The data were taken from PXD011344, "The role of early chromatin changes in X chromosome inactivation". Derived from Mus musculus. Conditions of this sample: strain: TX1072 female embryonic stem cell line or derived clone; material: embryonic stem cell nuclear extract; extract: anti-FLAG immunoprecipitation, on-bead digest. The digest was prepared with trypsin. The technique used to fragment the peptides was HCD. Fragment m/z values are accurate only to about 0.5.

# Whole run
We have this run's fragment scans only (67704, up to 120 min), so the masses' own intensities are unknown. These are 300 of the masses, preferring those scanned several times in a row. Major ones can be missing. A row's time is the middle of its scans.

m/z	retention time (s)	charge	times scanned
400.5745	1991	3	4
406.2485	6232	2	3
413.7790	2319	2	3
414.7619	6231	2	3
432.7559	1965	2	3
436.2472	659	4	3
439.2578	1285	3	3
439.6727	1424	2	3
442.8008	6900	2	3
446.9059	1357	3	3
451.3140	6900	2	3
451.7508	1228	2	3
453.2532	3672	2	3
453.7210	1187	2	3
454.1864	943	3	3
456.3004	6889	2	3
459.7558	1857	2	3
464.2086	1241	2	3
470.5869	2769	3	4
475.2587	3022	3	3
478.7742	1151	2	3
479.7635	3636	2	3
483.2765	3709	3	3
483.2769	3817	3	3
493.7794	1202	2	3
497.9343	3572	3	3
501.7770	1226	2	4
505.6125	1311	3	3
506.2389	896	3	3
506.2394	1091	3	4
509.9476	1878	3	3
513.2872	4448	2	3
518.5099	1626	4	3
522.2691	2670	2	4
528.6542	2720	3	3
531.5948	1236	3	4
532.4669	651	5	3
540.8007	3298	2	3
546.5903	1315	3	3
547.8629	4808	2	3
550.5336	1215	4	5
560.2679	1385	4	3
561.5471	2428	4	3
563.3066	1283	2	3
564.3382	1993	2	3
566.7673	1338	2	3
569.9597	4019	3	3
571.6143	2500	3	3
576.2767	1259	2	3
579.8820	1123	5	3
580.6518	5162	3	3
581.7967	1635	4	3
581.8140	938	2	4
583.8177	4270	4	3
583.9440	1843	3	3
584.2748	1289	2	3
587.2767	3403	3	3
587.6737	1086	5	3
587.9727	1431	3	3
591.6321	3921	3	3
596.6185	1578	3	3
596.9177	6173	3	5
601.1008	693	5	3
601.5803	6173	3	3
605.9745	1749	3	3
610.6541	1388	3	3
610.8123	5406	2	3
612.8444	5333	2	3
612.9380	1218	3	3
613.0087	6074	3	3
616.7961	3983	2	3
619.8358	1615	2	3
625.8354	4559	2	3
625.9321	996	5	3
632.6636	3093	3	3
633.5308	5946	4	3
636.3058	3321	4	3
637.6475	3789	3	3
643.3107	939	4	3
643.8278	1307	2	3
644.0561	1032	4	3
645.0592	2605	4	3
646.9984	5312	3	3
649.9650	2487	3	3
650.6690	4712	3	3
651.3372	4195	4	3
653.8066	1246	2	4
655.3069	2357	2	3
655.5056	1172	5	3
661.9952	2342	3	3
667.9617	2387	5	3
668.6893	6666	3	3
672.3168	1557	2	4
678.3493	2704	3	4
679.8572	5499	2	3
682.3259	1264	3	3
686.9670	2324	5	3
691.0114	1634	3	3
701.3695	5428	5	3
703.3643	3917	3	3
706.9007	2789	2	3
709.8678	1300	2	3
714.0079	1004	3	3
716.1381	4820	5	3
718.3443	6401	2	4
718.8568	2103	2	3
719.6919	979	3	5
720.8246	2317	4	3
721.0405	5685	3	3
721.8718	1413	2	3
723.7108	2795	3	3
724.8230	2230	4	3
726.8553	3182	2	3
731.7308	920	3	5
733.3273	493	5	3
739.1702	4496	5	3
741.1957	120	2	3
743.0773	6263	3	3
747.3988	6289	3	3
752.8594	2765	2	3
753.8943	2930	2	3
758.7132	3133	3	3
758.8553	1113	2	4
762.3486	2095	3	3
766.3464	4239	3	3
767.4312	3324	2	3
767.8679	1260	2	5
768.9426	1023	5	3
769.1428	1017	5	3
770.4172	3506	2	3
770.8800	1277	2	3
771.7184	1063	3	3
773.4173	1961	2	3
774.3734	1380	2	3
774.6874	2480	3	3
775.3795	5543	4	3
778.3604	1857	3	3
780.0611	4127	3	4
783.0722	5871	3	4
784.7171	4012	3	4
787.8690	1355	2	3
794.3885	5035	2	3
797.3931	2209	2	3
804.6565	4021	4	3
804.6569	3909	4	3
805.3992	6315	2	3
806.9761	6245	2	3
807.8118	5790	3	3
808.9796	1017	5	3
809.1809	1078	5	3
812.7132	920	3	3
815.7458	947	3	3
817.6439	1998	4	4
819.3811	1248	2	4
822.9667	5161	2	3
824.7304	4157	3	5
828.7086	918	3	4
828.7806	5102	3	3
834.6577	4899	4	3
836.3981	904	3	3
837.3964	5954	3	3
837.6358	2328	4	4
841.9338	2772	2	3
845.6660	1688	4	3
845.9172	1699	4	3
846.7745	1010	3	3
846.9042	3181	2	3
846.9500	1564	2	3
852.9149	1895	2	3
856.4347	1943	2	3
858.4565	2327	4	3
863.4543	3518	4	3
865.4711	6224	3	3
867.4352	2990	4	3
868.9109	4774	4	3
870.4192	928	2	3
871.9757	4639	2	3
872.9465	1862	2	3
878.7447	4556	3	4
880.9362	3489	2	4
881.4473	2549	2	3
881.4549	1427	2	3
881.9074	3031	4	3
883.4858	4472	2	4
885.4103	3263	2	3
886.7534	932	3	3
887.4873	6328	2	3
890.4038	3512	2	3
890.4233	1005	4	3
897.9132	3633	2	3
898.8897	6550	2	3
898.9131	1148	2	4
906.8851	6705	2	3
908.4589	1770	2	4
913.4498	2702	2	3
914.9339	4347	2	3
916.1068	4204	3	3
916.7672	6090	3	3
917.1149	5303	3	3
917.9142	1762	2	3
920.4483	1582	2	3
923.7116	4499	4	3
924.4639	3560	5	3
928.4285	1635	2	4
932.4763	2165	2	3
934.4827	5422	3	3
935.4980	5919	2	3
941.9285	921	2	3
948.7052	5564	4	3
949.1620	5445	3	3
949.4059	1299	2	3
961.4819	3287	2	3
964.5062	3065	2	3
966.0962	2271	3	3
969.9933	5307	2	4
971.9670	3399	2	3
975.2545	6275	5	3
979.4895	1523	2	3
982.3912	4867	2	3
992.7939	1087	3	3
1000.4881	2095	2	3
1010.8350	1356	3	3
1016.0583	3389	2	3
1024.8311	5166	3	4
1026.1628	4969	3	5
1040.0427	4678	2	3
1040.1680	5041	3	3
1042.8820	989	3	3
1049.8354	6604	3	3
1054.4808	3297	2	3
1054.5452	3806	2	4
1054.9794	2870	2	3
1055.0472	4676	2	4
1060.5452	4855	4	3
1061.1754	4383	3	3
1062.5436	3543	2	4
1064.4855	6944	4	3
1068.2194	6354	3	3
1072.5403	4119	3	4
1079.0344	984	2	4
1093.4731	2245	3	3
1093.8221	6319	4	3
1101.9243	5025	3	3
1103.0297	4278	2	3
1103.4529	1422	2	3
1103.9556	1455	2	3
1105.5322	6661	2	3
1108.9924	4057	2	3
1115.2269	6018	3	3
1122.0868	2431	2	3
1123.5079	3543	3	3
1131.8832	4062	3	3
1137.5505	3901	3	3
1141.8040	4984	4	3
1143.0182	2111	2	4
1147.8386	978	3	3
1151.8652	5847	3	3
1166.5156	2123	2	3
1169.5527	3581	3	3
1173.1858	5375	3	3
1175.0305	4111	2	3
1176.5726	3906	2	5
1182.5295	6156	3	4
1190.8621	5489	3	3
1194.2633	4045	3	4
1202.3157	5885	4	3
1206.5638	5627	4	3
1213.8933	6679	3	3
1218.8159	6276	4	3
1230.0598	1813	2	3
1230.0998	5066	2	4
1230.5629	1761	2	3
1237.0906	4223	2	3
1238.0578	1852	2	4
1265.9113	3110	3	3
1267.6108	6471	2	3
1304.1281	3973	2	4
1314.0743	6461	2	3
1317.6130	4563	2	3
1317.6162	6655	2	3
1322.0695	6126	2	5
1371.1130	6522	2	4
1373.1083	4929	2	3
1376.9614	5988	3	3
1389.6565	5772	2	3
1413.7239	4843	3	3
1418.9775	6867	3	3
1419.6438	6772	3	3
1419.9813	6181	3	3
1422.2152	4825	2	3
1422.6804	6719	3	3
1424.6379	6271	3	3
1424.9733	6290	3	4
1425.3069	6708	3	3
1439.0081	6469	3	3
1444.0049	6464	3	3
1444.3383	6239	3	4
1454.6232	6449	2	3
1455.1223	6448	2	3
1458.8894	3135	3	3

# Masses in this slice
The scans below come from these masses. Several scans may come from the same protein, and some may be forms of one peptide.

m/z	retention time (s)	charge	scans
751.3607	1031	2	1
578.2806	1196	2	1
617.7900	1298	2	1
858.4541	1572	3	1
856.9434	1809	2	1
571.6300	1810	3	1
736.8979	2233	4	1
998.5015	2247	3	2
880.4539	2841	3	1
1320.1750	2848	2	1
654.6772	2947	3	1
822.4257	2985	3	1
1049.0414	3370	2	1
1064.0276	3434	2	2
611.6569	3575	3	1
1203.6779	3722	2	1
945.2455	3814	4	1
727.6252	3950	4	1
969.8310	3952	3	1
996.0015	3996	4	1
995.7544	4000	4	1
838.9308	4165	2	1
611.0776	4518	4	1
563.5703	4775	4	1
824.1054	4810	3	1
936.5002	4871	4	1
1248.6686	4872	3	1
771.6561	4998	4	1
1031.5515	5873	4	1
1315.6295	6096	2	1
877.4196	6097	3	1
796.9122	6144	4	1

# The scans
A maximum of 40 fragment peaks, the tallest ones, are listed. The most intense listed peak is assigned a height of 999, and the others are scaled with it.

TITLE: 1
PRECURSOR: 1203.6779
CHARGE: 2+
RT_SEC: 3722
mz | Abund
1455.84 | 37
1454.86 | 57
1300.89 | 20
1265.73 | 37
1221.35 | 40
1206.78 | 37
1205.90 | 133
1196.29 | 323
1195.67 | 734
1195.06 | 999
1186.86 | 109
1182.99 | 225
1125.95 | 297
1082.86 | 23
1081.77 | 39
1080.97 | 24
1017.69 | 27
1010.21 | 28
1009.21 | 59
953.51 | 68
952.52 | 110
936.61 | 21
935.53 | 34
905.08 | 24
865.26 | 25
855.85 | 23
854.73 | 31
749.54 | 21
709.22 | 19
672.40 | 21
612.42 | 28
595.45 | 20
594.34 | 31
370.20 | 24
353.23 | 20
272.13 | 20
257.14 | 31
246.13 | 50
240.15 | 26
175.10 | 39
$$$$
Proposed peptide: RLVSRPQDALEGVILSPSLEAR (90%)
Source protein: ATPase family AAA domain-containing protein 3A (Atad3a, Q925I1)
Matched peaks: 175.10 y1; 246.13 y2; 594.34 b5-H2O; 612.42 b5; 672.40 y6; 935.53 b8-NH3; 936.61 b8-NH3 13C; 952.52 b8; 953.51 b8 13C; 1125.95 y21²⁺; 1195.06 p-H2O²⁺; 1265.73 b11; 1454.86 y14; 1455.84 y14 13C

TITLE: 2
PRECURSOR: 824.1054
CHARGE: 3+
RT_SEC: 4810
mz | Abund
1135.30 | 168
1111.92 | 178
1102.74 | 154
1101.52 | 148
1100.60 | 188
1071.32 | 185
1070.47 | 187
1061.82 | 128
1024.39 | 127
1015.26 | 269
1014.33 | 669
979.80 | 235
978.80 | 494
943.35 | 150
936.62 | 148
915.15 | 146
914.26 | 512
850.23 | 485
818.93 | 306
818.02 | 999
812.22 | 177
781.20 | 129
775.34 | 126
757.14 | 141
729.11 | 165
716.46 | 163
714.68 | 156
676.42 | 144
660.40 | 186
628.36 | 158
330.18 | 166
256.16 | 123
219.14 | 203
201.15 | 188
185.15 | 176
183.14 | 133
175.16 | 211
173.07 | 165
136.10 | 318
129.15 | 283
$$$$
Proposed peptide: EAELAEKNQALQELISELERR as its M+1 isotope (99%)
Source protein: E3 ubiquitin-protein ligase TRIM21 (Trim21, Q62191)
Matched peaks: 173.07 a2; 175.16 y1; 183.14 b2-H2O; 201.15 b2; 330.18 b3; 676.42 y17³⁺; 729.11 y12²⁺; 757.14 y19³⁺; 818.02 p-H2O³⁺; 850.23 y14²⁺; 914.26 y15²⁺; 978.80 y16²⁺; 1014.33 y17²⁺; 1070.47 b19²⁺ or y18²⁺; 1135.30 y19²⁺

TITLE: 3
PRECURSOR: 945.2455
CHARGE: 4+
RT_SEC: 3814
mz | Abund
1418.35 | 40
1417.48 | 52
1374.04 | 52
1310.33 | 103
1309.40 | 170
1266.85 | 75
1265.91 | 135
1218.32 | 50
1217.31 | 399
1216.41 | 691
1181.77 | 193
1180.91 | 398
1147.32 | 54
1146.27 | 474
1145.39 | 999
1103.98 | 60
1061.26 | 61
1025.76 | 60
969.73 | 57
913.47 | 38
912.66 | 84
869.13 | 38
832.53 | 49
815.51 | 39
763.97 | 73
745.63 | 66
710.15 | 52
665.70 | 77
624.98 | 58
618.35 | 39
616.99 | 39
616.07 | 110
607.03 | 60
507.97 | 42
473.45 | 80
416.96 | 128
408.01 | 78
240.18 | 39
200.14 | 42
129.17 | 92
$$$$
Proposed peptide: QAKPPAPAAISESVAAPAALLSADRGLNSGSEASATSSVK (90%)
Source protein: Anillin (Anln, Q8K298)
Matched peaks: 129.17 y1-H2O; 200.14 b2; 416.96 b9²⁺; 473.45 b10²⁺; 616.07 b13-H2O²⁺; 624.98 b13²⁺; 710.15 b15²⁺; 745.63 b16²⁺; 763.97 y24³⁺; 815.51 b9-NH3; 832.53 b9; 869.13 y18²⁺; 912.66 y19²⁺ or b20-H2O²⁺; 1025.76 y21²⁺; 1061.26 y22²⁺; 1145.39 y24²⁺; 1180.91 y25²⁺; 1216.41 y26²⁺; 1265.91 y27²⁺; 1309.40 y28²⁺; 1374.04 y29²⁺; 1417.48 y30²⁺

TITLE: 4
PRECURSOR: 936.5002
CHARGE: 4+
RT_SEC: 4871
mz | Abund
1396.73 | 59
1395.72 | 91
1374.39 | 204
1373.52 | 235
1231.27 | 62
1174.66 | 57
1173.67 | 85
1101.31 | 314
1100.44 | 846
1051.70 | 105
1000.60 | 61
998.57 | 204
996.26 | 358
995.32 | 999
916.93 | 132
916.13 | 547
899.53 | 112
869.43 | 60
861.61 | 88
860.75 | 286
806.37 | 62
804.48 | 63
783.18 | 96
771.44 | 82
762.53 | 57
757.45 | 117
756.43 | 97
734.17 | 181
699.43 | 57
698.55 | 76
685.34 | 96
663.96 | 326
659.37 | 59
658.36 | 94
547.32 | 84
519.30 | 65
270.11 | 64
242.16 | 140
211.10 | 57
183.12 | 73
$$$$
Proposed peptide: VAAVGPYIQVPSTGGFPLPGDPVKPQSLTIASSAAHGR (90%)
Source protein: Apoptosis-stimulating of p53 protein 1 (Ppp1r13b, Q62415)
Matched peaks: 242.16 b3; 658.36 b7; 663.96 y20³⁺; 685.34 y7; 698.55 y14²⁺; 734.17 y22³⁺; 756.43 y8; 762.53 y15²⁺; 771.44 b8; 783.18 y23³⁺; 860.75 y17²⁺; 869.43 y9; 899.53 b9; 916.13 y28³⁺; 995.32 y20²⁺; 998.57 b10; 1051.70 y21²⁺; 1100.44 y22²⁺; 1173.67 y23²⁺; 1373.52 y28²⁺; 1395.72 y14; 1396.73 y14 13C

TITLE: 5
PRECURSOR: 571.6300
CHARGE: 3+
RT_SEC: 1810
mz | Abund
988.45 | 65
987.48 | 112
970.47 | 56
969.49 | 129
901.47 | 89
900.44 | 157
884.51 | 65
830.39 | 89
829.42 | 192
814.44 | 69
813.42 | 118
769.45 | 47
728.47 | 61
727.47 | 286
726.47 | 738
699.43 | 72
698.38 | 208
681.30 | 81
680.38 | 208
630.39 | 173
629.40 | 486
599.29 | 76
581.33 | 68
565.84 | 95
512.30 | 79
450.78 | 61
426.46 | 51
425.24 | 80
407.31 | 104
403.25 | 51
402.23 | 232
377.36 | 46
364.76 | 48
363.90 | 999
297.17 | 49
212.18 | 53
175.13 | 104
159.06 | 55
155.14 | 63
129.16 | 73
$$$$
Proposed peptide: SSLHSSVMASPGGLGAVR (99%)
Source protein: Anillin (Anln, Q8K298)
Matched peaks: 175.13 y1 or b2; 363.90 y8²⁺; 402.23 y4; 403.25 y4 13C; 407.31 y9²⁺ or b4-H2O; 425.24 b4; 450.78 b9²⁺; 512.30 b5; 565.84 p-H2O³⁺; 581.33 b6-H2O; 599.29 b6; 629.40 y7; 630.39 y7 13C; 680.38 b7-H2O; 681.30 b7-H2O 13C; 698.38 b7; 699.43 b7 13C; 726.47 y8; 727.47 y8 13C; 813.42 y9 or y17²⁺; 829.42 b8; 830.39 b8 13C; 884.51 y10; 900.44 b9; 901.47 b9 13C; 969.49 b10-H2O; 970.47 b10-H2O 13C; 987.48 b10; 988.45 b10 13C

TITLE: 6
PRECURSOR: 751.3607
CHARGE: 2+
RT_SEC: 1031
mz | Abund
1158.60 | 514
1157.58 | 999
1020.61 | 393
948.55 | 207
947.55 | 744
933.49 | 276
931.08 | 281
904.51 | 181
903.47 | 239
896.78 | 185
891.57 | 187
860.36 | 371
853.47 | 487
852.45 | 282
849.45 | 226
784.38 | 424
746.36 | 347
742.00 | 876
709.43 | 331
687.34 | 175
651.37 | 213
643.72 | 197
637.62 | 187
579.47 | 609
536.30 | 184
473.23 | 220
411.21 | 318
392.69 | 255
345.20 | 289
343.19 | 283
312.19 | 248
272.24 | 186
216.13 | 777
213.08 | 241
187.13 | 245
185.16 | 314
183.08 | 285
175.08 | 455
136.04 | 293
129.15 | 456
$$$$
Proposed peptide: SQEPISSEDSVAPR (99%)
Source protein: KICSTOR complex protein SZT2 (Szt2, A2A9C3)
Matched peaks: 175.08 y1; 216.13 b2; 272.24 y2; 343.19 y3; 345.20 b3; 579.47 y11²⁺; 643.72 y12²⁺; 742.00 p-H2O²⁺; 860.36 y8; 947.55 y9; 948.55 y9 13C; 1157.58 y11; 1158.60 y11 13C

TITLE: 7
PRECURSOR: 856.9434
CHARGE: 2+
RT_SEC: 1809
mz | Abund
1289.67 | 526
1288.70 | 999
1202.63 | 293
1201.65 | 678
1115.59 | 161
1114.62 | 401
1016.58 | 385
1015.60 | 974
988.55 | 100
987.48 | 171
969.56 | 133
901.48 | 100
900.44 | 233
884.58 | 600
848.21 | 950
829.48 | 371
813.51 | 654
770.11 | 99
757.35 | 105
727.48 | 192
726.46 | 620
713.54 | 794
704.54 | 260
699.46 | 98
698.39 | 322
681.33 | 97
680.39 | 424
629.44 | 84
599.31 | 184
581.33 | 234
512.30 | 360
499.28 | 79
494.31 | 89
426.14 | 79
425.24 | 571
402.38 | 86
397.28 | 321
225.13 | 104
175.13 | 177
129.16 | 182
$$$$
The same neutral mass as scan 5, at another charge and at about the same time. The peaks in common include scan 5's b7, b8, b9, b10, y4, y7, y8 and y10.
Proposed peptide: SSLHSSVMASPGGLGAVR (99%)
Source protein: Anillin (Anln, Q8K298)
Matched peaks: 175.13 b2 or y1; 397.28 a4; 402.38 y4; 425.24 b4; 426.14 b4 13C; 494.31 b5-H2O; 499.28 y11-H2O²⁺; 512.30 b5; 581.33 b6-H2O; 599.31 b6; 629.44 y7; 680.39 b7-H2O; 681.33 b7-H2O 13C; 698.39 b7; 699.46 b7 13C; 704.54 y15-H2O²⁺; 713.54 y15²⁺; 726.46 y8; 727.48 y8 13C; 770.11 y16²⁺ or b17²⁺; 813.51 y9; 829.48 b8; 848.21 p-H2O²⁺; 884.58 y10; 900.44 b9; 901.48 b9 13C; 969.56 b10-H2O; 987.48 b10; 988.55 b10 13C; 1015.60 y11; 1016.58 y11 13C; 1114.62 y12; 1115.59 y12 13C; 1201.65 y13; 1202.63 y13 13C; 1288.70 y14; 1289.67 y14 13C

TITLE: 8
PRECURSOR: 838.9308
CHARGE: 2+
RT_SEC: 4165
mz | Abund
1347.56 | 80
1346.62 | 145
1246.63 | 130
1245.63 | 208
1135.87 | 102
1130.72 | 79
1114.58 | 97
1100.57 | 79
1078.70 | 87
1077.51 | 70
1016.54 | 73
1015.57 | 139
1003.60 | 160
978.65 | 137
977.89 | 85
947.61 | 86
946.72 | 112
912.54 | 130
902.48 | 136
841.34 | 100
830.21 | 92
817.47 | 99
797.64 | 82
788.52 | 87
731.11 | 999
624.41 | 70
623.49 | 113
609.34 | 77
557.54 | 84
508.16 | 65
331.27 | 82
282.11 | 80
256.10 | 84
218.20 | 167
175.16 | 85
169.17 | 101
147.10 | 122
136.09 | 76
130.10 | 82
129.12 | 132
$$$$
Proposed peptide: TDTRAEIDLVCELAK (99%)
Source protein: Monofunctional C1-tetrahydrofolate synthase, mitochondrial (Mthfd1l, Q3V3R1)
Matched peaks: 129.12 y1-H2O; 147.10 y1; 218.20 y2; 331.27 y3; 508.16 b9²⁺; 609.34 b11²⁺; 731.11 y13²⁺; 788.52 y14²⁺; 830.21 p-H2O²⁺; 902.48 b8; 1003.60 y9; 1015.57 b9; 1016.54 b9 13C; 1114.58 b10; 1346.62 b12; 1347.56 b12 13C

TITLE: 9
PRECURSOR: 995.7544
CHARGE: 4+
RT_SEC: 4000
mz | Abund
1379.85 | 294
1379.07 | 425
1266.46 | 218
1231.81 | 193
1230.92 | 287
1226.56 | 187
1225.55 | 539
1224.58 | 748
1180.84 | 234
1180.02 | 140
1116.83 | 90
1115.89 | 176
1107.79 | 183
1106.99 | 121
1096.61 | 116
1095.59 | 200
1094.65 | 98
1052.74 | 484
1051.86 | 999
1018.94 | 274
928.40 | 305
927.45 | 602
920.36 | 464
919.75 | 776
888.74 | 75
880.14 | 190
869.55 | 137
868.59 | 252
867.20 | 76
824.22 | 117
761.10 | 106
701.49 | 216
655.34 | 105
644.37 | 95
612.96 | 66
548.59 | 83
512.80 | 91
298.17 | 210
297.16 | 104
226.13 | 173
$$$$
Proposed peptide: RQETEGPEPAEPQATEQPQMVSAEAGHLLPAAAVQAIK (90%)
Source protein: Nuclear receptor subfamily 0 group B member 1 (Nr0b1, Q61066)
Matched peaks: 512.80 b9²⁺; 548.59 b10²⁺; 612.96 b11²⁺; 644.37 b5; 701.49 b6 or y21³⁺; 761.10 b14²⁺; 824.22 y17²⁺; 867.20 b16-H2O²⁺; 868.59 y9; 869.55 y9 13C; 919.75 y27³⁺; 927.45 b8; 928.40 b8 13C; 1018.94 y30³⁺; 1051.86 y21²⁺; 1094.65 y11; 1095.59 b10; 1096.61 b10 13C; 1115.89 y22²⁺; 1180.02 y23²⁺; 1224.58 b11; 1225.55 b11 13C; 1230.92 y24²⁺; 1231.81 y12; 1266.46 y25²⁺; 1379.07 y27²⁺

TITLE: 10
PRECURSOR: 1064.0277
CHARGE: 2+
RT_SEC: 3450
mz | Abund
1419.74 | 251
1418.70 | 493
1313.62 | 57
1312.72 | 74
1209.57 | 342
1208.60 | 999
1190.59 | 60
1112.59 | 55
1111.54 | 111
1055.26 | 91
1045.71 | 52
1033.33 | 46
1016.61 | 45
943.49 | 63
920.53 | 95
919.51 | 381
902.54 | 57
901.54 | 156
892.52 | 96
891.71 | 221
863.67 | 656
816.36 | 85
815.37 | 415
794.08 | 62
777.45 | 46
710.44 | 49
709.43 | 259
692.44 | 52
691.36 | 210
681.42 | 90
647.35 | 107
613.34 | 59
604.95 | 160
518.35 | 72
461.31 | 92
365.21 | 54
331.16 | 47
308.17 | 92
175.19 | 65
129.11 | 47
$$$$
Proposed peptide: GEGTGPPLPLPPAQPGAEGGGDR (90%)
Source protein: ATPase family AAA domain-containing protein 3A (Atad3a, Q925I1)
Matched peaks: 175.19 y1; 461.31 y5; 604.95 y13²⁺; 681.42 a8; 691.36 b8-H2O; 692.44 b8-H2O 13C; 709.43 b8; 710.44 b8 13C; 815.37 y9; 816.36 y9 13C; 863.67 y18²⁺; 901.54 b10-H2O; 919.51 b10; 920.53 b10 13C; 943.49 y10; 1016.61 b11; 1055.26 p-H2O²⁺; 1111.54 y12; 1112.59 y12 13C; 1190.59 y13-H2O; 1208.60 y13; 1209.57 y13 13C; 1312.72 b14; 1313.62 b14 13C; 1418.70 y15; 1419.74 y15 13C

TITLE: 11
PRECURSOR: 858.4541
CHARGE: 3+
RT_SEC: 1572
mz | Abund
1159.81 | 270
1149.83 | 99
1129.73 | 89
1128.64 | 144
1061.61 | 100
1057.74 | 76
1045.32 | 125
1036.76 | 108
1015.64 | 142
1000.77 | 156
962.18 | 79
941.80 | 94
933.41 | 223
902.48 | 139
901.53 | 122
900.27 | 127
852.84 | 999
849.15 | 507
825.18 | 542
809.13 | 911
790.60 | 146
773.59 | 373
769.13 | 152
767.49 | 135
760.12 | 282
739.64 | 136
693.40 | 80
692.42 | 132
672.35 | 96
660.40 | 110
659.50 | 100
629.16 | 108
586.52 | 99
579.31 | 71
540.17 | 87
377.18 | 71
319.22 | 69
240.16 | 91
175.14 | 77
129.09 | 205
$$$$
Proposed peptide: QRYEDQLKQQQLLNEENLRK (90%)
Source protein: ATPase family AAA domain-containing protein 3A (Atad3a, Q925I1)
Matched peaks: 129.09 y1-H2O; 629.16 y10²⁺; 659.50 y5 or b10²⁺; 692.42 b5; 852.84 p-H2O³⁺; 902.48 y7; 933.41 b7; 941.80 y15²⁺; 1015.64 y8; 1061.61 b8; 1128.64 y9; 1129.73 y9 13C

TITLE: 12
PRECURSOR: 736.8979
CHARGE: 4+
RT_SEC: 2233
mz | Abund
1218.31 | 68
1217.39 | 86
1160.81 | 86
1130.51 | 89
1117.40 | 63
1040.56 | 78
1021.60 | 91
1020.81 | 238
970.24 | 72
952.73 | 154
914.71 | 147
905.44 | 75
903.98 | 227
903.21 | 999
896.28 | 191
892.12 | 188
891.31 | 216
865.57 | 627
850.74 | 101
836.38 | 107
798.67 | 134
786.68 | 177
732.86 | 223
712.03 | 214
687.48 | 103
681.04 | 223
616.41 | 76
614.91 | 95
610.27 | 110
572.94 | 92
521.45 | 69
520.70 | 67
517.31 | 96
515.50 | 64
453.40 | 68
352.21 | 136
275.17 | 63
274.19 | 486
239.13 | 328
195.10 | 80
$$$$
Proposed peptide: THLSLSHEPDKKGVPRDFTLPISDVR (90%)
Source protein: Monofunctional C1-tetrahydrofolate synthase, mitochondrial (Mthfd1l, Q3V3R1)
Matched peaks: 195.10 y3²⁺; 239.13 b2; 274.19 y2; 352.21 b3; 453.40 b8²⁺; 610.27 y16³⁺; 681.04 y18³⁺; 687.48 b12²⁺; 786.68 y14²⁺; 798.67 y21³⁺; 836.38 y22³⁺; 850.74 y15²⁺; 865.57 y23³⁺; 891.31 b24³⁺; 903.21 y24³⁺; 905.44 b8; 914.71 y16²⁺; 1020.81 y18²⁺; 1117.40 b10; 1130.51 b20²⁺

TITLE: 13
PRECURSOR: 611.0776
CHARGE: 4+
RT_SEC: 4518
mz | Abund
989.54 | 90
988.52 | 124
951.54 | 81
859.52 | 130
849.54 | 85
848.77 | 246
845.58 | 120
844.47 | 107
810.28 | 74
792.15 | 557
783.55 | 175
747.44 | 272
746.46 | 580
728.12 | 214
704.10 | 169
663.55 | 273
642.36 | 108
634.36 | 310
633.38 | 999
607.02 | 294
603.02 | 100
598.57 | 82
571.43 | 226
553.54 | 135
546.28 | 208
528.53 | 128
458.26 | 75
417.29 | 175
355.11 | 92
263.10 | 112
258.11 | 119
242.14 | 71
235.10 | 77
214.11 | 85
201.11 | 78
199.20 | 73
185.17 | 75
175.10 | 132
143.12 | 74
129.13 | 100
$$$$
Proposed peptide: KEAELAEKNQALQELISELER (99%)
Source protein: E3 ubiquitin-protein ligase TRIM21 (Trim21, Q62191)
Matched peaks: 175.10 y1; 258.11 b2; 417.29 y3; 458.26 b4; 528.53 b14³⁺; 546.28 y4; 571.43 b10²⁺ or b5; 633.38 y5; 634.36 y5 13C; 642.36 b6; 663.55 b12²⁺; 746.46 y6; 747.44 y6 13C; 792.15 b14²⁺; 848.77 b15²⁺; 859.52 y7; 988.52 y8; 989.54 y8 13C

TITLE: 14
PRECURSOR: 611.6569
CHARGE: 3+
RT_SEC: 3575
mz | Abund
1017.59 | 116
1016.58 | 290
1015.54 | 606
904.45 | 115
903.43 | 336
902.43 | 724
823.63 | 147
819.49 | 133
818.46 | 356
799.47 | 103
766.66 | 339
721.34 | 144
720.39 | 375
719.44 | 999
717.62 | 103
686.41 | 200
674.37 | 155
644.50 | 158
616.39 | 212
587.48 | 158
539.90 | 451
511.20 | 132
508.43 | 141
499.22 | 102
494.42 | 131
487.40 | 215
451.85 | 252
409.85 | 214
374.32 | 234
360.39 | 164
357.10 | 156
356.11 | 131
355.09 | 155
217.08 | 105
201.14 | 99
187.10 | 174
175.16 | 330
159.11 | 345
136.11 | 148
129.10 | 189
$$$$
Compared with scan 8, this peptide measures about 156.10 Da heavier. Recurring here: scan 8's b8, b9 and b9²⁺. Shifted by that mass: that scan's y2 to 374.32 (y3 here), y3 to 487.40 (y4 here).
Proposed peptide: TDTRAEIDLVCELAKR (99%)
Source protein: Monofunctional C1-tetrahydrofolate synthase, mitochondrial (Mthfd1l, Q3V3R1)
Matched peaks: 175.16 y1; 217.08 b2; 360.39 y6²⁺; 374.32 y3; 409.85 y7²⁺; 451.85 b8²⁺; 487.40 y4; 508.43 b9²⁺; 539.90 y14³⁺; 616.39 y5; 674.37 b6; 719.44 y6; 720.39 y6 13C; 818.46 y7; 819.49 y7 13C; 902.43 b8; 903.43 b8 13C; 1015.54 b9; 1016.58 b9 13C

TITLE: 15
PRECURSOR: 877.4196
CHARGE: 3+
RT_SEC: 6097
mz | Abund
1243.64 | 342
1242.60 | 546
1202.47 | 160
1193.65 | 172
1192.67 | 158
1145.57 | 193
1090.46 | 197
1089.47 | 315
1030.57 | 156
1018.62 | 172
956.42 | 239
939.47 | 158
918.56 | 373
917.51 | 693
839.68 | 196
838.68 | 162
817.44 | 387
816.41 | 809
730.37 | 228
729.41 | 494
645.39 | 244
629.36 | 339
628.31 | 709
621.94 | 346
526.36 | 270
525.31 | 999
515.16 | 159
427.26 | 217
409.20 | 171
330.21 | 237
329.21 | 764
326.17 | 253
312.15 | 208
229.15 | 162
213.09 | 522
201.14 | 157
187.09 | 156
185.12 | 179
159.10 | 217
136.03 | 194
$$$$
Proposed peptide: SGSWNLDTLDIDAPDLTSTCPVPGR (99%)
Source protein: E3 ubiquitin-protein ligase TRIM21 (Trim21, Q62191)
Matched peaks: 159.10 imm(W); 312.15 y3-NH3; 329.21 y3; 409.20 y8²⁺; 515.16 b5-NH3; 525.31 y5; 526.36 y5 13C; 621.94 y12²⁺; 628.31 y6; 629.36 y6 13C; 645.39 b6; 729.41 y7; 730.37 y7 13C; 816.41 y8; 817.44 y8 13C; 917.51 y9; 918.56 y9 13C; 956.42 b9-H2O; 1030.57 y10; 1089.47 b10; 1090.46 b10 13C; 1145.57 y11; 1202.47 b11; 1242.60 y12

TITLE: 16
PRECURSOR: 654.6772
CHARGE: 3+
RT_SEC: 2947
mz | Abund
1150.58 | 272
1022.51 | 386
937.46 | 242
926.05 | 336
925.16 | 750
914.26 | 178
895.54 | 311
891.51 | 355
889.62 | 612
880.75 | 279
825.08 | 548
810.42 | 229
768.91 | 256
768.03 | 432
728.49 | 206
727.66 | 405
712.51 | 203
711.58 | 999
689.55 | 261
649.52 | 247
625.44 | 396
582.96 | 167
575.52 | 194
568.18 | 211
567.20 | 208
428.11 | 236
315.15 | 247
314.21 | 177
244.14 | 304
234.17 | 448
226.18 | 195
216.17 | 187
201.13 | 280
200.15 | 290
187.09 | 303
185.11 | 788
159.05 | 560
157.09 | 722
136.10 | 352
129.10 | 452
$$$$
Proposed peptide: IAENLGDVQMSDKITISK (99%)
Source protein: Mitochondrial disaggregase (Clpb, Q60649)
Matched peaks: 129.10 y1-H2O; 157.09 a2; 185.11 b2; 216.17 y2-H2O; 234.17 y2; 314.21 b3; 428.11 b4; 625.44 y11²⁺; 689.55 y6; 711.58 y13²⁺; 768.03 y14²⁺; 825.08 y15²⁺; 889.62 y16²⁺; 891.51 y8; 925.16 y17²⁺; 1022.51 y9; 1150.58 y10

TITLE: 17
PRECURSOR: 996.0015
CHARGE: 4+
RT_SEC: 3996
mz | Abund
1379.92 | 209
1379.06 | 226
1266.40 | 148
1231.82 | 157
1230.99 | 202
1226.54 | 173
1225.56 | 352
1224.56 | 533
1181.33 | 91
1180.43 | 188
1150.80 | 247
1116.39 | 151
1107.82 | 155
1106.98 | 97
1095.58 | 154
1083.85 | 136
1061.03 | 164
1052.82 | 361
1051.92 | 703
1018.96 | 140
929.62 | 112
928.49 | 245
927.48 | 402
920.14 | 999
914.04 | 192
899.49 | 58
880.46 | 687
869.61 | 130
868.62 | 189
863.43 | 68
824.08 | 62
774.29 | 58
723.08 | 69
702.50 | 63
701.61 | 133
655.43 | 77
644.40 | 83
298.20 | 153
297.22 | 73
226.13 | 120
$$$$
Proposed peptide: RQETEGPEPAEPQATEQPQMVSAEAGHLLPAAAVQAIK as its M+1 isotope (75%) or RQETEGPEPAEPQATEQPQ[Deamidated]MVSAEAGHLLPAAAVQAIK (5%)
Source protein: Nuclear receptor subfamily 0 group B member 1 (Nr0b1, Q61066)
Matched peaks (best match): 644.40 b5; 701.61 y21³⁺; 824.08 y17²⁺; 868.62 y9; 869.61 y9 13C; 899.49 a8; 927.48 b8; 928.49 b8 13C; 1018.96 y30³⁺; 1051.92 y21²⁺; 1095.58 b10; 1180.43 y23²⁺; 1224.56 b11; 1225.56 b11 13C; 1230.99 y24²⁺; 1231.82 y12; 1266.40 y25²⁺; 1379.06 y27²⁺

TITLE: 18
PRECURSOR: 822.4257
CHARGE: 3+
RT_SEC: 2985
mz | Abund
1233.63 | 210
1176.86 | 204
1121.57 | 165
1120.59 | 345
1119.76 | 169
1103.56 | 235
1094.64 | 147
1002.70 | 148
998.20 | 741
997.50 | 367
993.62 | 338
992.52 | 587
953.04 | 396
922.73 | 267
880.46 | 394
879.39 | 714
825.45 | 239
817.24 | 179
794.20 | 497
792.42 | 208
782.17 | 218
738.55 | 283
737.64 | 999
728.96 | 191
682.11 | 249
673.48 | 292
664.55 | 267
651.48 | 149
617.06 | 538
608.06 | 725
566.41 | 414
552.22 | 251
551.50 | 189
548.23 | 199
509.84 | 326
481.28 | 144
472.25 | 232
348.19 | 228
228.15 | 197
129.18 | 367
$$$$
Proposed peptide: INEDPRVHGLTLQISEDSLSNK (99%)
Source protein: Monofunctional C1-tetrahydrofolate synthase, mitochondrial (Mthfd1l, Q3V3R1)
Matched peaks: 129.18 y1-H2O; 228.15 b2; 348.19 y3; 472.25 b4; 481.28 b8²⁺; 509.84 b9²⁺; 548.23 y5; 552.22 b5-NH3; 566.41 b10²⁺; 608.06 b11-H2O²⁺; 617.06 b11²⁺; 664.55 b12-H2O²⁺; 673.48 b12²⁺; 737.64 b13²⁺; 792.42 y7; 794.20 b14²⁺; 879.39 y8; 880.46 y8 13C; 992.52 y9; 993.62 y9 13C; 997.50 y18²⁺; 1119.76 y20²⁺; 1120.59 y10; 1121.57 y10 13C; 1176.86 y21²⁺; 1233.63 y11

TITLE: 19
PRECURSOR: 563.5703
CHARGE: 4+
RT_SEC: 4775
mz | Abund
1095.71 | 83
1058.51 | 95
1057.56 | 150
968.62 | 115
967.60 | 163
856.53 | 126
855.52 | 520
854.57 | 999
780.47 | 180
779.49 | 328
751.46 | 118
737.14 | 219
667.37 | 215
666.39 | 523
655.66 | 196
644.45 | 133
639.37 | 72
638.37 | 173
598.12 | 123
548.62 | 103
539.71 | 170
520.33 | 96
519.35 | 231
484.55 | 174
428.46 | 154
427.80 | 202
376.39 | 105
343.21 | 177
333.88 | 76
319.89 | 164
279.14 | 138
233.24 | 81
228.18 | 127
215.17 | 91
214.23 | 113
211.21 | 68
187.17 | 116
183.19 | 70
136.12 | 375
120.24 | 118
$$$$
Proposed peptide: SRFQFLYDVQLPIVEKIR (99%)
Source protein: Monofunctional C1-tetrahydrofolate synthase, mitochondrial (Mthfd1l, Q3V3R1)
Matched peaks: 120.24 imm(F); 136.12 imm(Y); 333.88 b5²⁺; 427.80 y7²⁺; 484.55 y8²⁺; 519.35 b4; 520.33 b4 13C; 548.62 y9²⁺; 598.12 y10²⁺; 638.37 a5; 644.45 y5; 655.66 y11²⁺ or b16³⁺; 666.39 b5; 667.37 b5 13C; 737.14 y12²⁺; 751.46 a6; 779.49 b6; 780.47 b6 13C; 854.57 y7; 855.52 y7 13C; 967.60 y8; 968.62 y8 13C; 1057.56 b8; 1058.51 b8 13C; 1095.71 y9

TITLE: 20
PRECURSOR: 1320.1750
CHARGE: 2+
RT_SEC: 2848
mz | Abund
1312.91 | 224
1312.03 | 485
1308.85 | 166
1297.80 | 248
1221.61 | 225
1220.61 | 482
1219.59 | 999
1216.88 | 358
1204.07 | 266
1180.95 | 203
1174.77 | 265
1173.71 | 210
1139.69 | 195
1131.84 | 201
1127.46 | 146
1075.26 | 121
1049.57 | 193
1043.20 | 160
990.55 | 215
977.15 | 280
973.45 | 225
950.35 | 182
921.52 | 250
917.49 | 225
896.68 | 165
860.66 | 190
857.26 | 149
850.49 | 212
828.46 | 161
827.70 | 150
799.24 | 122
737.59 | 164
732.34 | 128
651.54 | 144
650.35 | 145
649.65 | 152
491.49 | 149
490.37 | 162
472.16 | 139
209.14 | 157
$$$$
Proposed peptide: HAKEALSLAQMQEQTLQLEQQSK (99%)
Source protein: ATPase family AAA domain-containing protein 3A (Atad3a, Q925I1)
Matched peaks: 209.14 b2; 490.37 y4; 650.35 b6; 732.34 y6; 737.59 b7; 850.49 b8; 860.66 y7; 921.52 b9; 973.45 y8; 1049.57 b10; 1139.69 b20²⁺; 1180.95 b11; 1308.85 b12

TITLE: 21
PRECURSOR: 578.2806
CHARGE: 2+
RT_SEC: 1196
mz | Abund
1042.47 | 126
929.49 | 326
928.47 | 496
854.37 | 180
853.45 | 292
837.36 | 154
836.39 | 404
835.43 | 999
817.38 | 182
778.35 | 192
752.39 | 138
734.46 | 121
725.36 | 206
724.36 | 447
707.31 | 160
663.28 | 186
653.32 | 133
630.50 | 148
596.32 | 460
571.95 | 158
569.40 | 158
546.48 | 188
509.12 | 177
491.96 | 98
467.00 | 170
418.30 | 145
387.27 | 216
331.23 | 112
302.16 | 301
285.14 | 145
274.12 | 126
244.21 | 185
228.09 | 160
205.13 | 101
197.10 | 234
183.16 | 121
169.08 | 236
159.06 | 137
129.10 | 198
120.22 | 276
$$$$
Proposed peptide: LNGFQSYNGR (99%)
Source protein: Apoptosis-stimulating of p53 protein 1 (Ppp1r13b, Q62415)
Matched peaks: 120.22 imm(F); 228.09 b2; 285.14 b3; 509.12 y4; 569.40 p-H2O²⁺; 596.32 y5; 707.31 y6-NH3; 724.36 y6; 725.36 y6 13C; 853.45 y7-H2O; 928.47 y8; 929.49 y8 13C; 1042.47 y9

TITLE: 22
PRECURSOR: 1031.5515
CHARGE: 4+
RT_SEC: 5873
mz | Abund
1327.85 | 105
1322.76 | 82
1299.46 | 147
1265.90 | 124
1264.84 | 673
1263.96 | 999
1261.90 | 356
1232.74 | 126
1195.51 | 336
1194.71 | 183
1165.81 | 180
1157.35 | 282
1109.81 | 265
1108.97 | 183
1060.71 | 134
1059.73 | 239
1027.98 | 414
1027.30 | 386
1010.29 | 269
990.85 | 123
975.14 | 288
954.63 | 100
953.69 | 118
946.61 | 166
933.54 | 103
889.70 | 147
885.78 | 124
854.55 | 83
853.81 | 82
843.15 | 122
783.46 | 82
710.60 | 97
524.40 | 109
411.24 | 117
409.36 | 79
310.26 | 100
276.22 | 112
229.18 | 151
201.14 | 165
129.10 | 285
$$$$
Proposed peptide: EVLSLLQEKNPAFKPVLVVIQAGDDNLMKDMNQNLAK (99%)
Source protein: Monofunctional C1-tetrahydrofolate synthase, mitochondrial (Mthfd1l, Q3V3R1)
Matched peaks: 129.10 y1-H2O; 201.14 a2 or y2-NH3; 229.18 b2; 409.36 y7²⁺; 411.24 b4-H2O; 524.40 b5-H2O; 710.60 y12²⁺; 783.46 b7; 843.15 y23³⁺; 853.81 y15²⁺; 885.78 y24³⁺; 889.70 y16²⁺; 933.54 y8; 953.69 y17²⁺; 990.85 y27³⁺; 1010.29 y18²⁺; 1027.30 p-H2O⁴⁺; 1059.73 y19²⁺; 1108.97 y20²⁺; 1109.81 b20²⁺; 1165.81 y21²⁺; 1194.71 y32³⁺; 1263.96 y23²⁺; 1322.76 b12; 1327.85 y24²⁺

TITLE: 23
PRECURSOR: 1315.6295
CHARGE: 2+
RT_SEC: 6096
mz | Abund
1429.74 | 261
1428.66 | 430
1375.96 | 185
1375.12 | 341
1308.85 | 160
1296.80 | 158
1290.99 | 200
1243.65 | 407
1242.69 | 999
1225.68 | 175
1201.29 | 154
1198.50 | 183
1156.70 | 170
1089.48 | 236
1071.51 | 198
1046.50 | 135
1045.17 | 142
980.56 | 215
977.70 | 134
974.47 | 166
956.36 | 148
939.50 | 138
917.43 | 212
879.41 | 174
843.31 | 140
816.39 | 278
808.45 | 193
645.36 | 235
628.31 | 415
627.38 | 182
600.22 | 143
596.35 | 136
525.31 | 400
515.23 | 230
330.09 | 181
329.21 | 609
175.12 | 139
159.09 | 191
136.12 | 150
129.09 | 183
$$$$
Same neutral mass as scan 15, in a different charge state and at about the same time. The peaks in common include that scan's b6, b10, y3, y5, y6, y8, y9 and y12.
Proposed peptide: SGSWNLDTLDIDAPDLTSTCPVPGR (99%)
Source protein: E3 ubiquitin-protein ligase TRIM21 (Trim21, Q62191)
Matched peaks: 159.09 imm(W); 175.12 y1; 329.21 y3; 515.23 b5-NH3; 525.31 y5; 627.38 b6-H2O; 628.31 y6; 645.36 b6; 816.39 y8; 843.31 b8-H2O; 917.43 y9; 956.36 b9-H2O; 974.47 b9; 1071.51 b10-H2O; 1089.48 b10; 1225.68 y12-NH3; 1242.69 y12; 1243.65 y12 13C; 1428.66 y14; 1429.74 y14 13C

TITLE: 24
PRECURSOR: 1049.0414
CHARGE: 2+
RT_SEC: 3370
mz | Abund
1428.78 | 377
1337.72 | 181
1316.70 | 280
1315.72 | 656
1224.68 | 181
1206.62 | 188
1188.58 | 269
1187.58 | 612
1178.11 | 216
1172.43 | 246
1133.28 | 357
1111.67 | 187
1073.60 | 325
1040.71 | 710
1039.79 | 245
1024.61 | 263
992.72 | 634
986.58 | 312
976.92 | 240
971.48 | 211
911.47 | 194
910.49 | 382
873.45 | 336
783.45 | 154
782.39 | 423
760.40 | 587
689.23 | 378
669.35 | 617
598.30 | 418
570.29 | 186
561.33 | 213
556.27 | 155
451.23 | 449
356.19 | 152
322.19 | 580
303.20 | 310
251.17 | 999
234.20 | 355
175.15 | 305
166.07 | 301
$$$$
Proposed peptide: IHAEFALQNSLLAQEEQR (99%)
Source protein: E3 ubiquitin-protein ligase TRIM21 (Trim21, Q62191)
Matched peaks: 175.15 y1; 251.17 b2; 303.20 y2; 322.19 b3; 451.23 b4; 556.27 b10²⁺; 561.33 y4; 570.29 a5; 598.30 b5; 669.35 b6; 689.23 y5; 760.40 y6; 782.39 b7; 783.45 b7 13C; 873.45 y7; 910.49 b8; 911.47 b8 13C; 986.58 y8; 992.72 y17²⁺; 1024.61 b9; 1039.79 p-H2O²⁺; 1073.60 y9; 1111.67 b10; 1187.58 y10; 1188.58 y10 13C; 1206.62 b11-H2O; 1224.68 b11; 1315.72 y11; 1316.70 y11 13C; 1337.72 b12; 1428.78 y12

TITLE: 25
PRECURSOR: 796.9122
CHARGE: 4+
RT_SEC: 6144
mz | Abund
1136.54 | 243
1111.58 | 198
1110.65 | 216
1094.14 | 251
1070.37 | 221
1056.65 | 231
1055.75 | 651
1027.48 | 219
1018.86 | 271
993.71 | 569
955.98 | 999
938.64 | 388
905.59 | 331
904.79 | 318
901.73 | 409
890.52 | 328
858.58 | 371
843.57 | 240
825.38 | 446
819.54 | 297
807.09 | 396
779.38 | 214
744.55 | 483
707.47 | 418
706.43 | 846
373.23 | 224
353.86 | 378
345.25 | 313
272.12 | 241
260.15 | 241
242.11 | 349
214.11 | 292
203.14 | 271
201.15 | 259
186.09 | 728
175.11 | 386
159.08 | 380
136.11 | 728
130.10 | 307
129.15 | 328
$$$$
Proposed peptide: TTGIVMDSGDGVTHTVPIYEGYALPHAILR as its M+1 isotope (90%)
Source protein: Actin, cytoplasmic 1 (Actb, P60710) (or a close relative)
Matched peaks: 136.11 imm(Y); 175.11 y1; 201.15 y3²⁺; 203.14 b2; 242.11 b3-H2O; 260.15 b3; 353.86 y6²⁺; 373.23 b4; 706.43 y6; 707.47 y6 13C; 807.09 y14²⁺; 819.54 y7; 890.52 y8; 904.79 y25³⁺ or b26³⁺; 1110.65 y10

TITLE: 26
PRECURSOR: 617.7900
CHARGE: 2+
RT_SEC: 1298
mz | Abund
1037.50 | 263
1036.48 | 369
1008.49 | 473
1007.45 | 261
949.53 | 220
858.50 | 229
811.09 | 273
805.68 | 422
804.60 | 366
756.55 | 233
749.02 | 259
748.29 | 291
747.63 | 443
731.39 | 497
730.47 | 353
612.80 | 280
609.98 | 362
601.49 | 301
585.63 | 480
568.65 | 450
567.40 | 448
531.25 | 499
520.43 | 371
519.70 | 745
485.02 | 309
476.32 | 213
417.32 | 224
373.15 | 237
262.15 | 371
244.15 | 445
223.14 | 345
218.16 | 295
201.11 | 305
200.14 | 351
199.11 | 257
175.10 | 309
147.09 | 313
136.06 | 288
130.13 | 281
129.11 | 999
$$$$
Proposed peptide: TPSSMSLGPDSR (99%)
Source protein: Ninein-like protein (Ninl, Q6ZQ12)
Matched peaks: 175.10 y1; 199.11 b2; 262.15 y2; 373.15 b4; 476.32 a5; 531.25 y5; 567.40 y11²⁺; 731.39 y7; 858.50 b9; 949.53 y9; 1036.48 y10; 1037.50 y10 13C

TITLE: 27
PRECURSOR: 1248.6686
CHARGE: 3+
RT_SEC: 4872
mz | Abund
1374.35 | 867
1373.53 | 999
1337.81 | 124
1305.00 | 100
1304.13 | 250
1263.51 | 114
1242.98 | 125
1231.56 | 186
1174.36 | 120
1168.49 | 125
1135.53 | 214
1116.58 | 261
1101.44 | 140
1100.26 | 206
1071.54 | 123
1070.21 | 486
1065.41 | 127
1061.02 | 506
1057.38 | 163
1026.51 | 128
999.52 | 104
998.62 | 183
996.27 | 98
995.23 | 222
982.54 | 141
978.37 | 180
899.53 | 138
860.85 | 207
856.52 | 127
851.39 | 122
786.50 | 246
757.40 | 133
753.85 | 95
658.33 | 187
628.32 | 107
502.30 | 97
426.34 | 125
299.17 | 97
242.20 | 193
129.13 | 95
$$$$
Proposed peptide: VAAVGPYIQVPSTGGFPLPGDPVKPQSLTIASSAAHGR as its M+1 isotope (50%)
Source protein: Apoptosis-stimulating of p53 protein 1 (Ppp1r13b, Q62415), if the peptide is right
Matched peaks: 242.20 b3; 658.33 b7; 851.39 y9-H2O; 860.85 y17²⁺; 899.53 b9; 995.23 y20²⁺; 998.62 b10; 999.52 b10 13C; 1061.02 b22²⁺; 1100.26 y22²⁺; 1373.53 y28²⁺

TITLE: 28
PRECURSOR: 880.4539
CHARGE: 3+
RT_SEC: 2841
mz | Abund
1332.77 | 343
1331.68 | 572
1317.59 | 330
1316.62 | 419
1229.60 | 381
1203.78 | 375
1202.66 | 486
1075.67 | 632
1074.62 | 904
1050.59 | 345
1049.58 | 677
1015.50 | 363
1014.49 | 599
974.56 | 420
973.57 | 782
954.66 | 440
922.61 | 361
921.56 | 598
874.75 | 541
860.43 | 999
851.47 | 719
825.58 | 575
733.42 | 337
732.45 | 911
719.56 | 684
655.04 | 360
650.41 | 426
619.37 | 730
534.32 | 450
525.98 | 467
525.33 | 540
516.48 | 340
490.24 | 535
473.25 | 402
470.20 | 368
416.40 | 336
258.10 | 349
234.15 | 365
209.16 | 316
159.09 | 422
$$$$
Same neutral mass as scan 20, in a different charge state and at about the same time. Shared peaks include that scan's b2, b6, b9, b10, y4, y6, y7 and y8.
Proposed peptide: HAKEALSLAQMQEQTLQLEQQSK (99%)
Source protein: ATPase family AAA domain-containing protein 3A (Atad3a, Q925I1)
Matched peaks: 209.16 b2; 234.15 y2; 490.24 y4; 525.33 b10²⁺; 619.37 y5; 650.41 b6; 655.04 b12²⁺; 719.56 b13²⁺; 732.45 y6; 733.42 y6 13C; 860.43 y7; 874.75 p-H2O³⁺; 921.56 b9; 922.61 b9 13C; 954.66 b17²⁺; 973.57 y8; 974.56 y8 13C; 1049.58 b10; 1050.59 b10 13C; 1074.62 y9; 1202.66 y10; 1331.68 y11; 1332.77 y11 13C

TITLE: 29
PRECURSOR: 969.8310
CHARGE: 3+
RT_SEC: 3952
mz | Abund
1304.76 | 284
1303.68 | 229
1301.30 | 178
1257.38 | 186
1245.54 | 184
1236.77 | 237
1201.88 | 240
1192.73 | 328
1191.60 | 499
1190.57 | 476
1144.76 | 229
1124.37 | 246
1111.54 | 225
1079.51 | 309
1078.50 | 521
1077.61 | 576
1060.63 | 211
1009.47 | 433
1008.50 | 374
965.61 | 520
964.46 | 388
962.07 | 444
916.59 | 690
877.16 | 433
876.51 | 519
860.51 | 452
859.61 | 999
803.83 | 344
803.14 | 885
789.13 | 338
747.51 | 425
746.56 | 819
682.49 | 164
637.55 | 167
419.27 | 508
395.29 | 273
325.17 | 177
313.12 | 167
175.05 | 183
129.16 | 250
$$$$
Proposed peptide: THRPPQSGFPEEQLLLSDQQSLPFR (90%)
Source protein: Sentrin-specific protease 1 (Senp1, P59110)
Matched peaks: 175.05 y1; 395.29 b3; 419.27 y3; 682.49 b12²⁺; 746.56 b13²⁺; 747.51 y6; 803.14 b14²⁺; 859.61 b15²⁺; 1008.50 b9; 1060.63 y9-NH3; 1077.61 y9; 1190.57 y10; 1245.54 b22²⁺; 1257.38 y22²⁺; 1303.68 y11

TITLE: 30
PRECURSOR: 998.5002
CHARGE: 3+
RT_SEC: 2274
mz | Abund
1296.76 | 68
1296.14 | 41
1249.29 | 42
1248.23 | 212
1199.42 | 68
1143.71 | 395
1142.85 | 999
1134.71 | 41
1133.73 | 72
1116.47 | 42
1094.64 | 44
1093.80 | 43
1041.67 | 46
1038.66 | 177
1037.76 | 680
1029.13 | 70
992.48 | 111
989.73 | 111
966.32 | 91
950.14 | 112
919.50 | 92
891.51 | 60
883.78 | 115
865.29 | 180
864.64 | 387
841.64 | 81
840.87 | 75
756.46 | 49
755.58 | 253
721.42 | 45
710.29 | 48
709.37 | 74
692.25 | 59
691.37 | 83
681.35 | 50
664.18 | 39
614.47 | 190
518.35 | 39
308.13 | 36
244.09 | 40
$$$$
Proposed peptide: GEGTGPPLPLPPAQPGAEGGGDRGAGDRPSPK as its M+1 isotope (20%) or GEGTGPPLPLPPAQ[Deamidated]PGAEGGGDRGAGDRPSPK (10%)
Source protein: ATPase family AAA domain-containing protein 3A (Atad3a, Q925I1), if the peptide is right
Matched peaks (best match): 691.37 b8-H2O; 709.37 b8; 840.87 y18²⁺; 864.64 y27³⁺; 883.78 y28³⁺; 919.50 b10 or b21²⁺; 992.48 p-H2O³⁺; 1037.76 y22²⁺; 1133.73 y24-H2O²⁺; 1142.85 y24²⁺; 1199.42 y25²⁺; 1296.14 y27²⁺

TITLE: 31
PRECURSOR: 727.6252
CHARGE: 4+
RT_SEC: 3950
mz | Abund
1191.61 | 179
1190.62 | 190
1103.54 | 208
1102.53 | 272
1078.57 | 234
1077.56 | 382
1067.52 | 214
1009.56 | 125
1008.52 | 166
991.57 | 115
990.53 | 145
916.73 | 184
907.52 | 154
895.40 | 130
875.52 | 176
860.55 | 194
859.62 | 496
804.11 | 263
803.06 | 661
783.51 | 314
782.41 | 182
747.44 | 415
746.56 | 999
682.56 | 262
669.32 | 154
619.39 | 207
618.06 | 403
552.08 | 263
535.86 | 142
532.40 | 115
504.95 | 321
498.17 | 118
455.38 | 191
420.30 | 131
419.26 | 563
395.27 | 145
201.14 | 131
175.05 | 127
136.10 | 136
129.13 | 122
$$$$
The same neutral mass as scan 29, in a different charge state and at about the same time. Recurring here: scan 29's b13²⁺, b14²⁺, b15²⁺, y1, y3, y6, y9 and y10.
Proposed peptide: THRPPQSGFPEEQLLLSDQQSLPFR (99%)
Source protein: Sentrin-specific protease 1 (Senp1, P59110)
Matched peaks: 175.05 y1; 395.27 b3; 419.26 y3; 420.30 y3 13C; 455.38 b12³⁺; 498.17 b13³⁺; 504.95 b9²⁺; 532.40 y4; 535.86 b14³⁺; 618.06 b11²⁺; 619.39 y5; 682.56 b12²⁺; 746.56 b13²⁺; 747.44 y6; 803.06 b14²⁺; 859.62 b15²⁺; 875.52 y7; 990.53 y8; 991.57 y8 13C; 1008.52 b9; 1009.56 b9 13C; 1077.56 y9; 1078.57 y9 13C; 1190.62 y10; 1191.61 y10 13C

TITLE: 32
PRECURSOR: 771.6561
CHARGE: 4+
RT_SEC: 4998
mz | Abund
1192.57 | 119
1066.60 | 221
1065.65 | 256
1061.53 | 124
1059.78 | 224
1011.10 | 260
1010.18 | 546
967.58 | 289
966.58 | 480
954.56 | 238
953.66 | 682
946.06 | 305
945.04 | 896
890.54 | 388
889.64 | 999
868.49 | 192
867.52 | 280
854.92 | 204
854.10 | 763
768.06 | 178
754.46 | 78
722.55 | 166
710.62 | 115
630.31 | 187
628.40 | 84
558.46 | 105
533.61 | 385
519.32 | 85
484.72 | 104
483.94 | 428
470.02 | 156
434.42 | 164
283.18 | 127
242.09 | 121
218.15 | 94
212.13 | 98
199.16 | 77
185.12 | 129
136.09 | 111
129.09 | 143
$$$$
Against scan 22, the neutral mass is about 1039.58 Da lighter. Shared peaks include that scan's y12²⁺, y15²⁺, y16²⁺, y17²⁺, y18²⁺ and y19²⁺. Moved by the same mass: that scan's b12 to 283.18 (b3 here).
Proposed peptide: NPAFKPVLVVIQAGDDNLMKDMNQNLAK (99%)
Source protein: Monofunctional C1-tetrahydrofolate synthase, mitochondrial (Mthfd1l, Q3V3R1)
Matched peaks: 129.09 y1-H2O; 212.13 b2; 218.15 y2; 283.18 b3; 434.42 b8²⁺; 483.94 b9²⁺; 533.61 b10²⁺; 558.46 b5; 710.62 y12²⁺; 754.46 b7; 768.06 y13²⁺; 854.10 y15²⁺; 867.52 b8; 868.49 b8 13C; 889.64 y16²⁺; 953.66 y17²⁺; 966.58 b9; 967.58 b9 13C; 1010.18 y18²⁺; 1059.78 y19²⁺; 1061.53 y9; 1065.65 b10; 1192.57 y10

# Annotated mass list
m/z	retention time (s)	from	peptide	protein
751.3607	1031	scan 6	SQEPISSEDSVAPR	Szt2
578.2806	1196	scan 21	LNGFQSYNGR	Ppp1r13b
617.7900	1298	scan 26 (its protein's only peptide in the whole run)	TPSSMSLGPDSR	Ninl (rests on one peptide)
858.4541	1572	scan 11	QRYEDQLKQQQLLNEENLRK	Atad3a
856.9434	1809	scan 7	SSLHSSVMASPGGLGAVR	Anln
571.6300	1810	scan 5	SSLHSSVMASPGGLGAVR	Anln
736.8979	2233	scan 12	THLSLSHEPDKKGVPRDFTLPISDVR	Mthfd1l
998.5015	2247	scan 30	GEGTGPPLPLPPAQPGAEGGGDRGAGDRPSPK as its M+1 isotope (only a guess)	Atad3a, if the peptide is right
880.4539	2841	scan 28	HAKEALSLAQMQEQTLQLEQQSK	Atad3a
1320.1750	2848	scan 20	HAKEALSLAQMQEQTLQLEQQSK	Atad3a
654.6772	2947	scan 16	IAENLGDVQMSDKITISK	Clpb
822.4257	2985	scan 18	INEDPRVHGLTLQISEDSLSNK	Mthfd1l
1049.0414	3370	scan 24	IHAEFALQNSLLAQEEQR	Trim21
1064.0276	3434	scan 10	GEGTGPPLPLPPAQPGAEGGGDR	Atad3a
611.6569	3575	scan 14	TDTRAEIDLVCELAKR	Mthfd1l
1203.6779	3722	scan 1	RLVSRPQDALEGVILSPSLEAR	Atad3a
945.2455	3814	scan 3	QAKPPAPAAISESVAAPAALLSADRGLNSGSEASATSSVK	Anln
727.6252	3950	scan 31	THRPPQSGFPEEQLLLSDQQSLPFR	Senp1
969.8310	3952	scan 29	THRPPQSGFPEEQLLLSDQQSLPFR	Senp1
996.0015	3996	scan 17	RQETEGPEPAEPQATEQPQMVSAEAGHLLPAAAVQAIK as its M+1 isotope (modification uncertain)	Nr0b1
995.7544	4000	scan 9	RQETEGPEPAEPQATEQPQMVSAEAGHLLPAAAVQAIK	Nr0b1
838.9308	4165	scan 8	TDTRAEIDLVCELAK	Mthfd1l
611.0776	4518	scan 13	KEAELAEKNQALQELISELER	Trim21
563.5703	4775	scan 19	SRFQFLYDVQLPIVEKIR	Mthfd1l
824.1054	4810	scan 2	EAELAEKNQALQELISELERR as its M+1 isotope	Trim21
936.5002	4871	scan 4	VAAVGPYIQVPSTGGFPLPGDPVKPQSLTIASSAAHGR	Ppp1r13b
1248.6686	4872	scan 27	VAAVGPYIQVPSTGGFPLPGDPVKPQSLTIASSAAHGR as its M+1 isotope (only a guess)	Ppp1r13b, if the peptide is right
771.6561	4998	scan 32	NPAFKPVLVVIQAGDDNLMKDMNQNLAK	Mthfd1l
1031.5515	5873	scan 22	EVLSLLQEKNPAFKPVLVVIQAGDDNLMKDMNQNLAK	Mthfd1l
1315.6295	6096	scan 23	SGSWNLDTLDIDAPDLTSTCPVPGR	Trim21
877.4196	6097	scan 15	SGSWNLDTLDIDAPDLTSTCPVPGR	Trim21
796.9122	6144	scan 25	TTGIVMDSGDGVTHTVPIYEGYALPHAILR as its M+1 isotope	Actb (or a close relative)

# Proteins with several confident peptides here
- Scans 1, 10, 11, 20 and 28: 4 peptides of ATPase family AAA domain-containing protein 3A (Atad3a, Q925I1). These scans cover residues 12-34, 69-91, 138-157 and 305-326 of its 591 residues. Scan 30 may belong here too.
- Scans 2, 13, 15, 23 and 24: 4 peptides of E3 ubiquitin-protein ligase TRIM21 (Trim21, Q62191). These scans cover residues 182-199, 218-239 and 258-282 of its 470 residues.
- Scans 3, 5 and 7: 2 peptides of Anillin (Anln, Q8K298). These scans cover residues 103-142 and 915-932 of its 1121 residues.
- Scans 4 and 21: 2 peptides of Apoptosis-stimulating of p53 protein 1 (Ppp1r13b, Q62415). These scans cover residues 250-259 and 343-380 of its 1087 residues. Scan 27 may belong here too.
- Scans 8, 12, 14, 18, 19, 22 and 32: 7 peptides of Monofunctional C1-tetrahydrofolate synthase, mitochondrial (Mthfd1l, Q3V3R1). These scans cover residues 83-119, 146-167, 803-818, 852-869 and 909-934 of its 977 residues.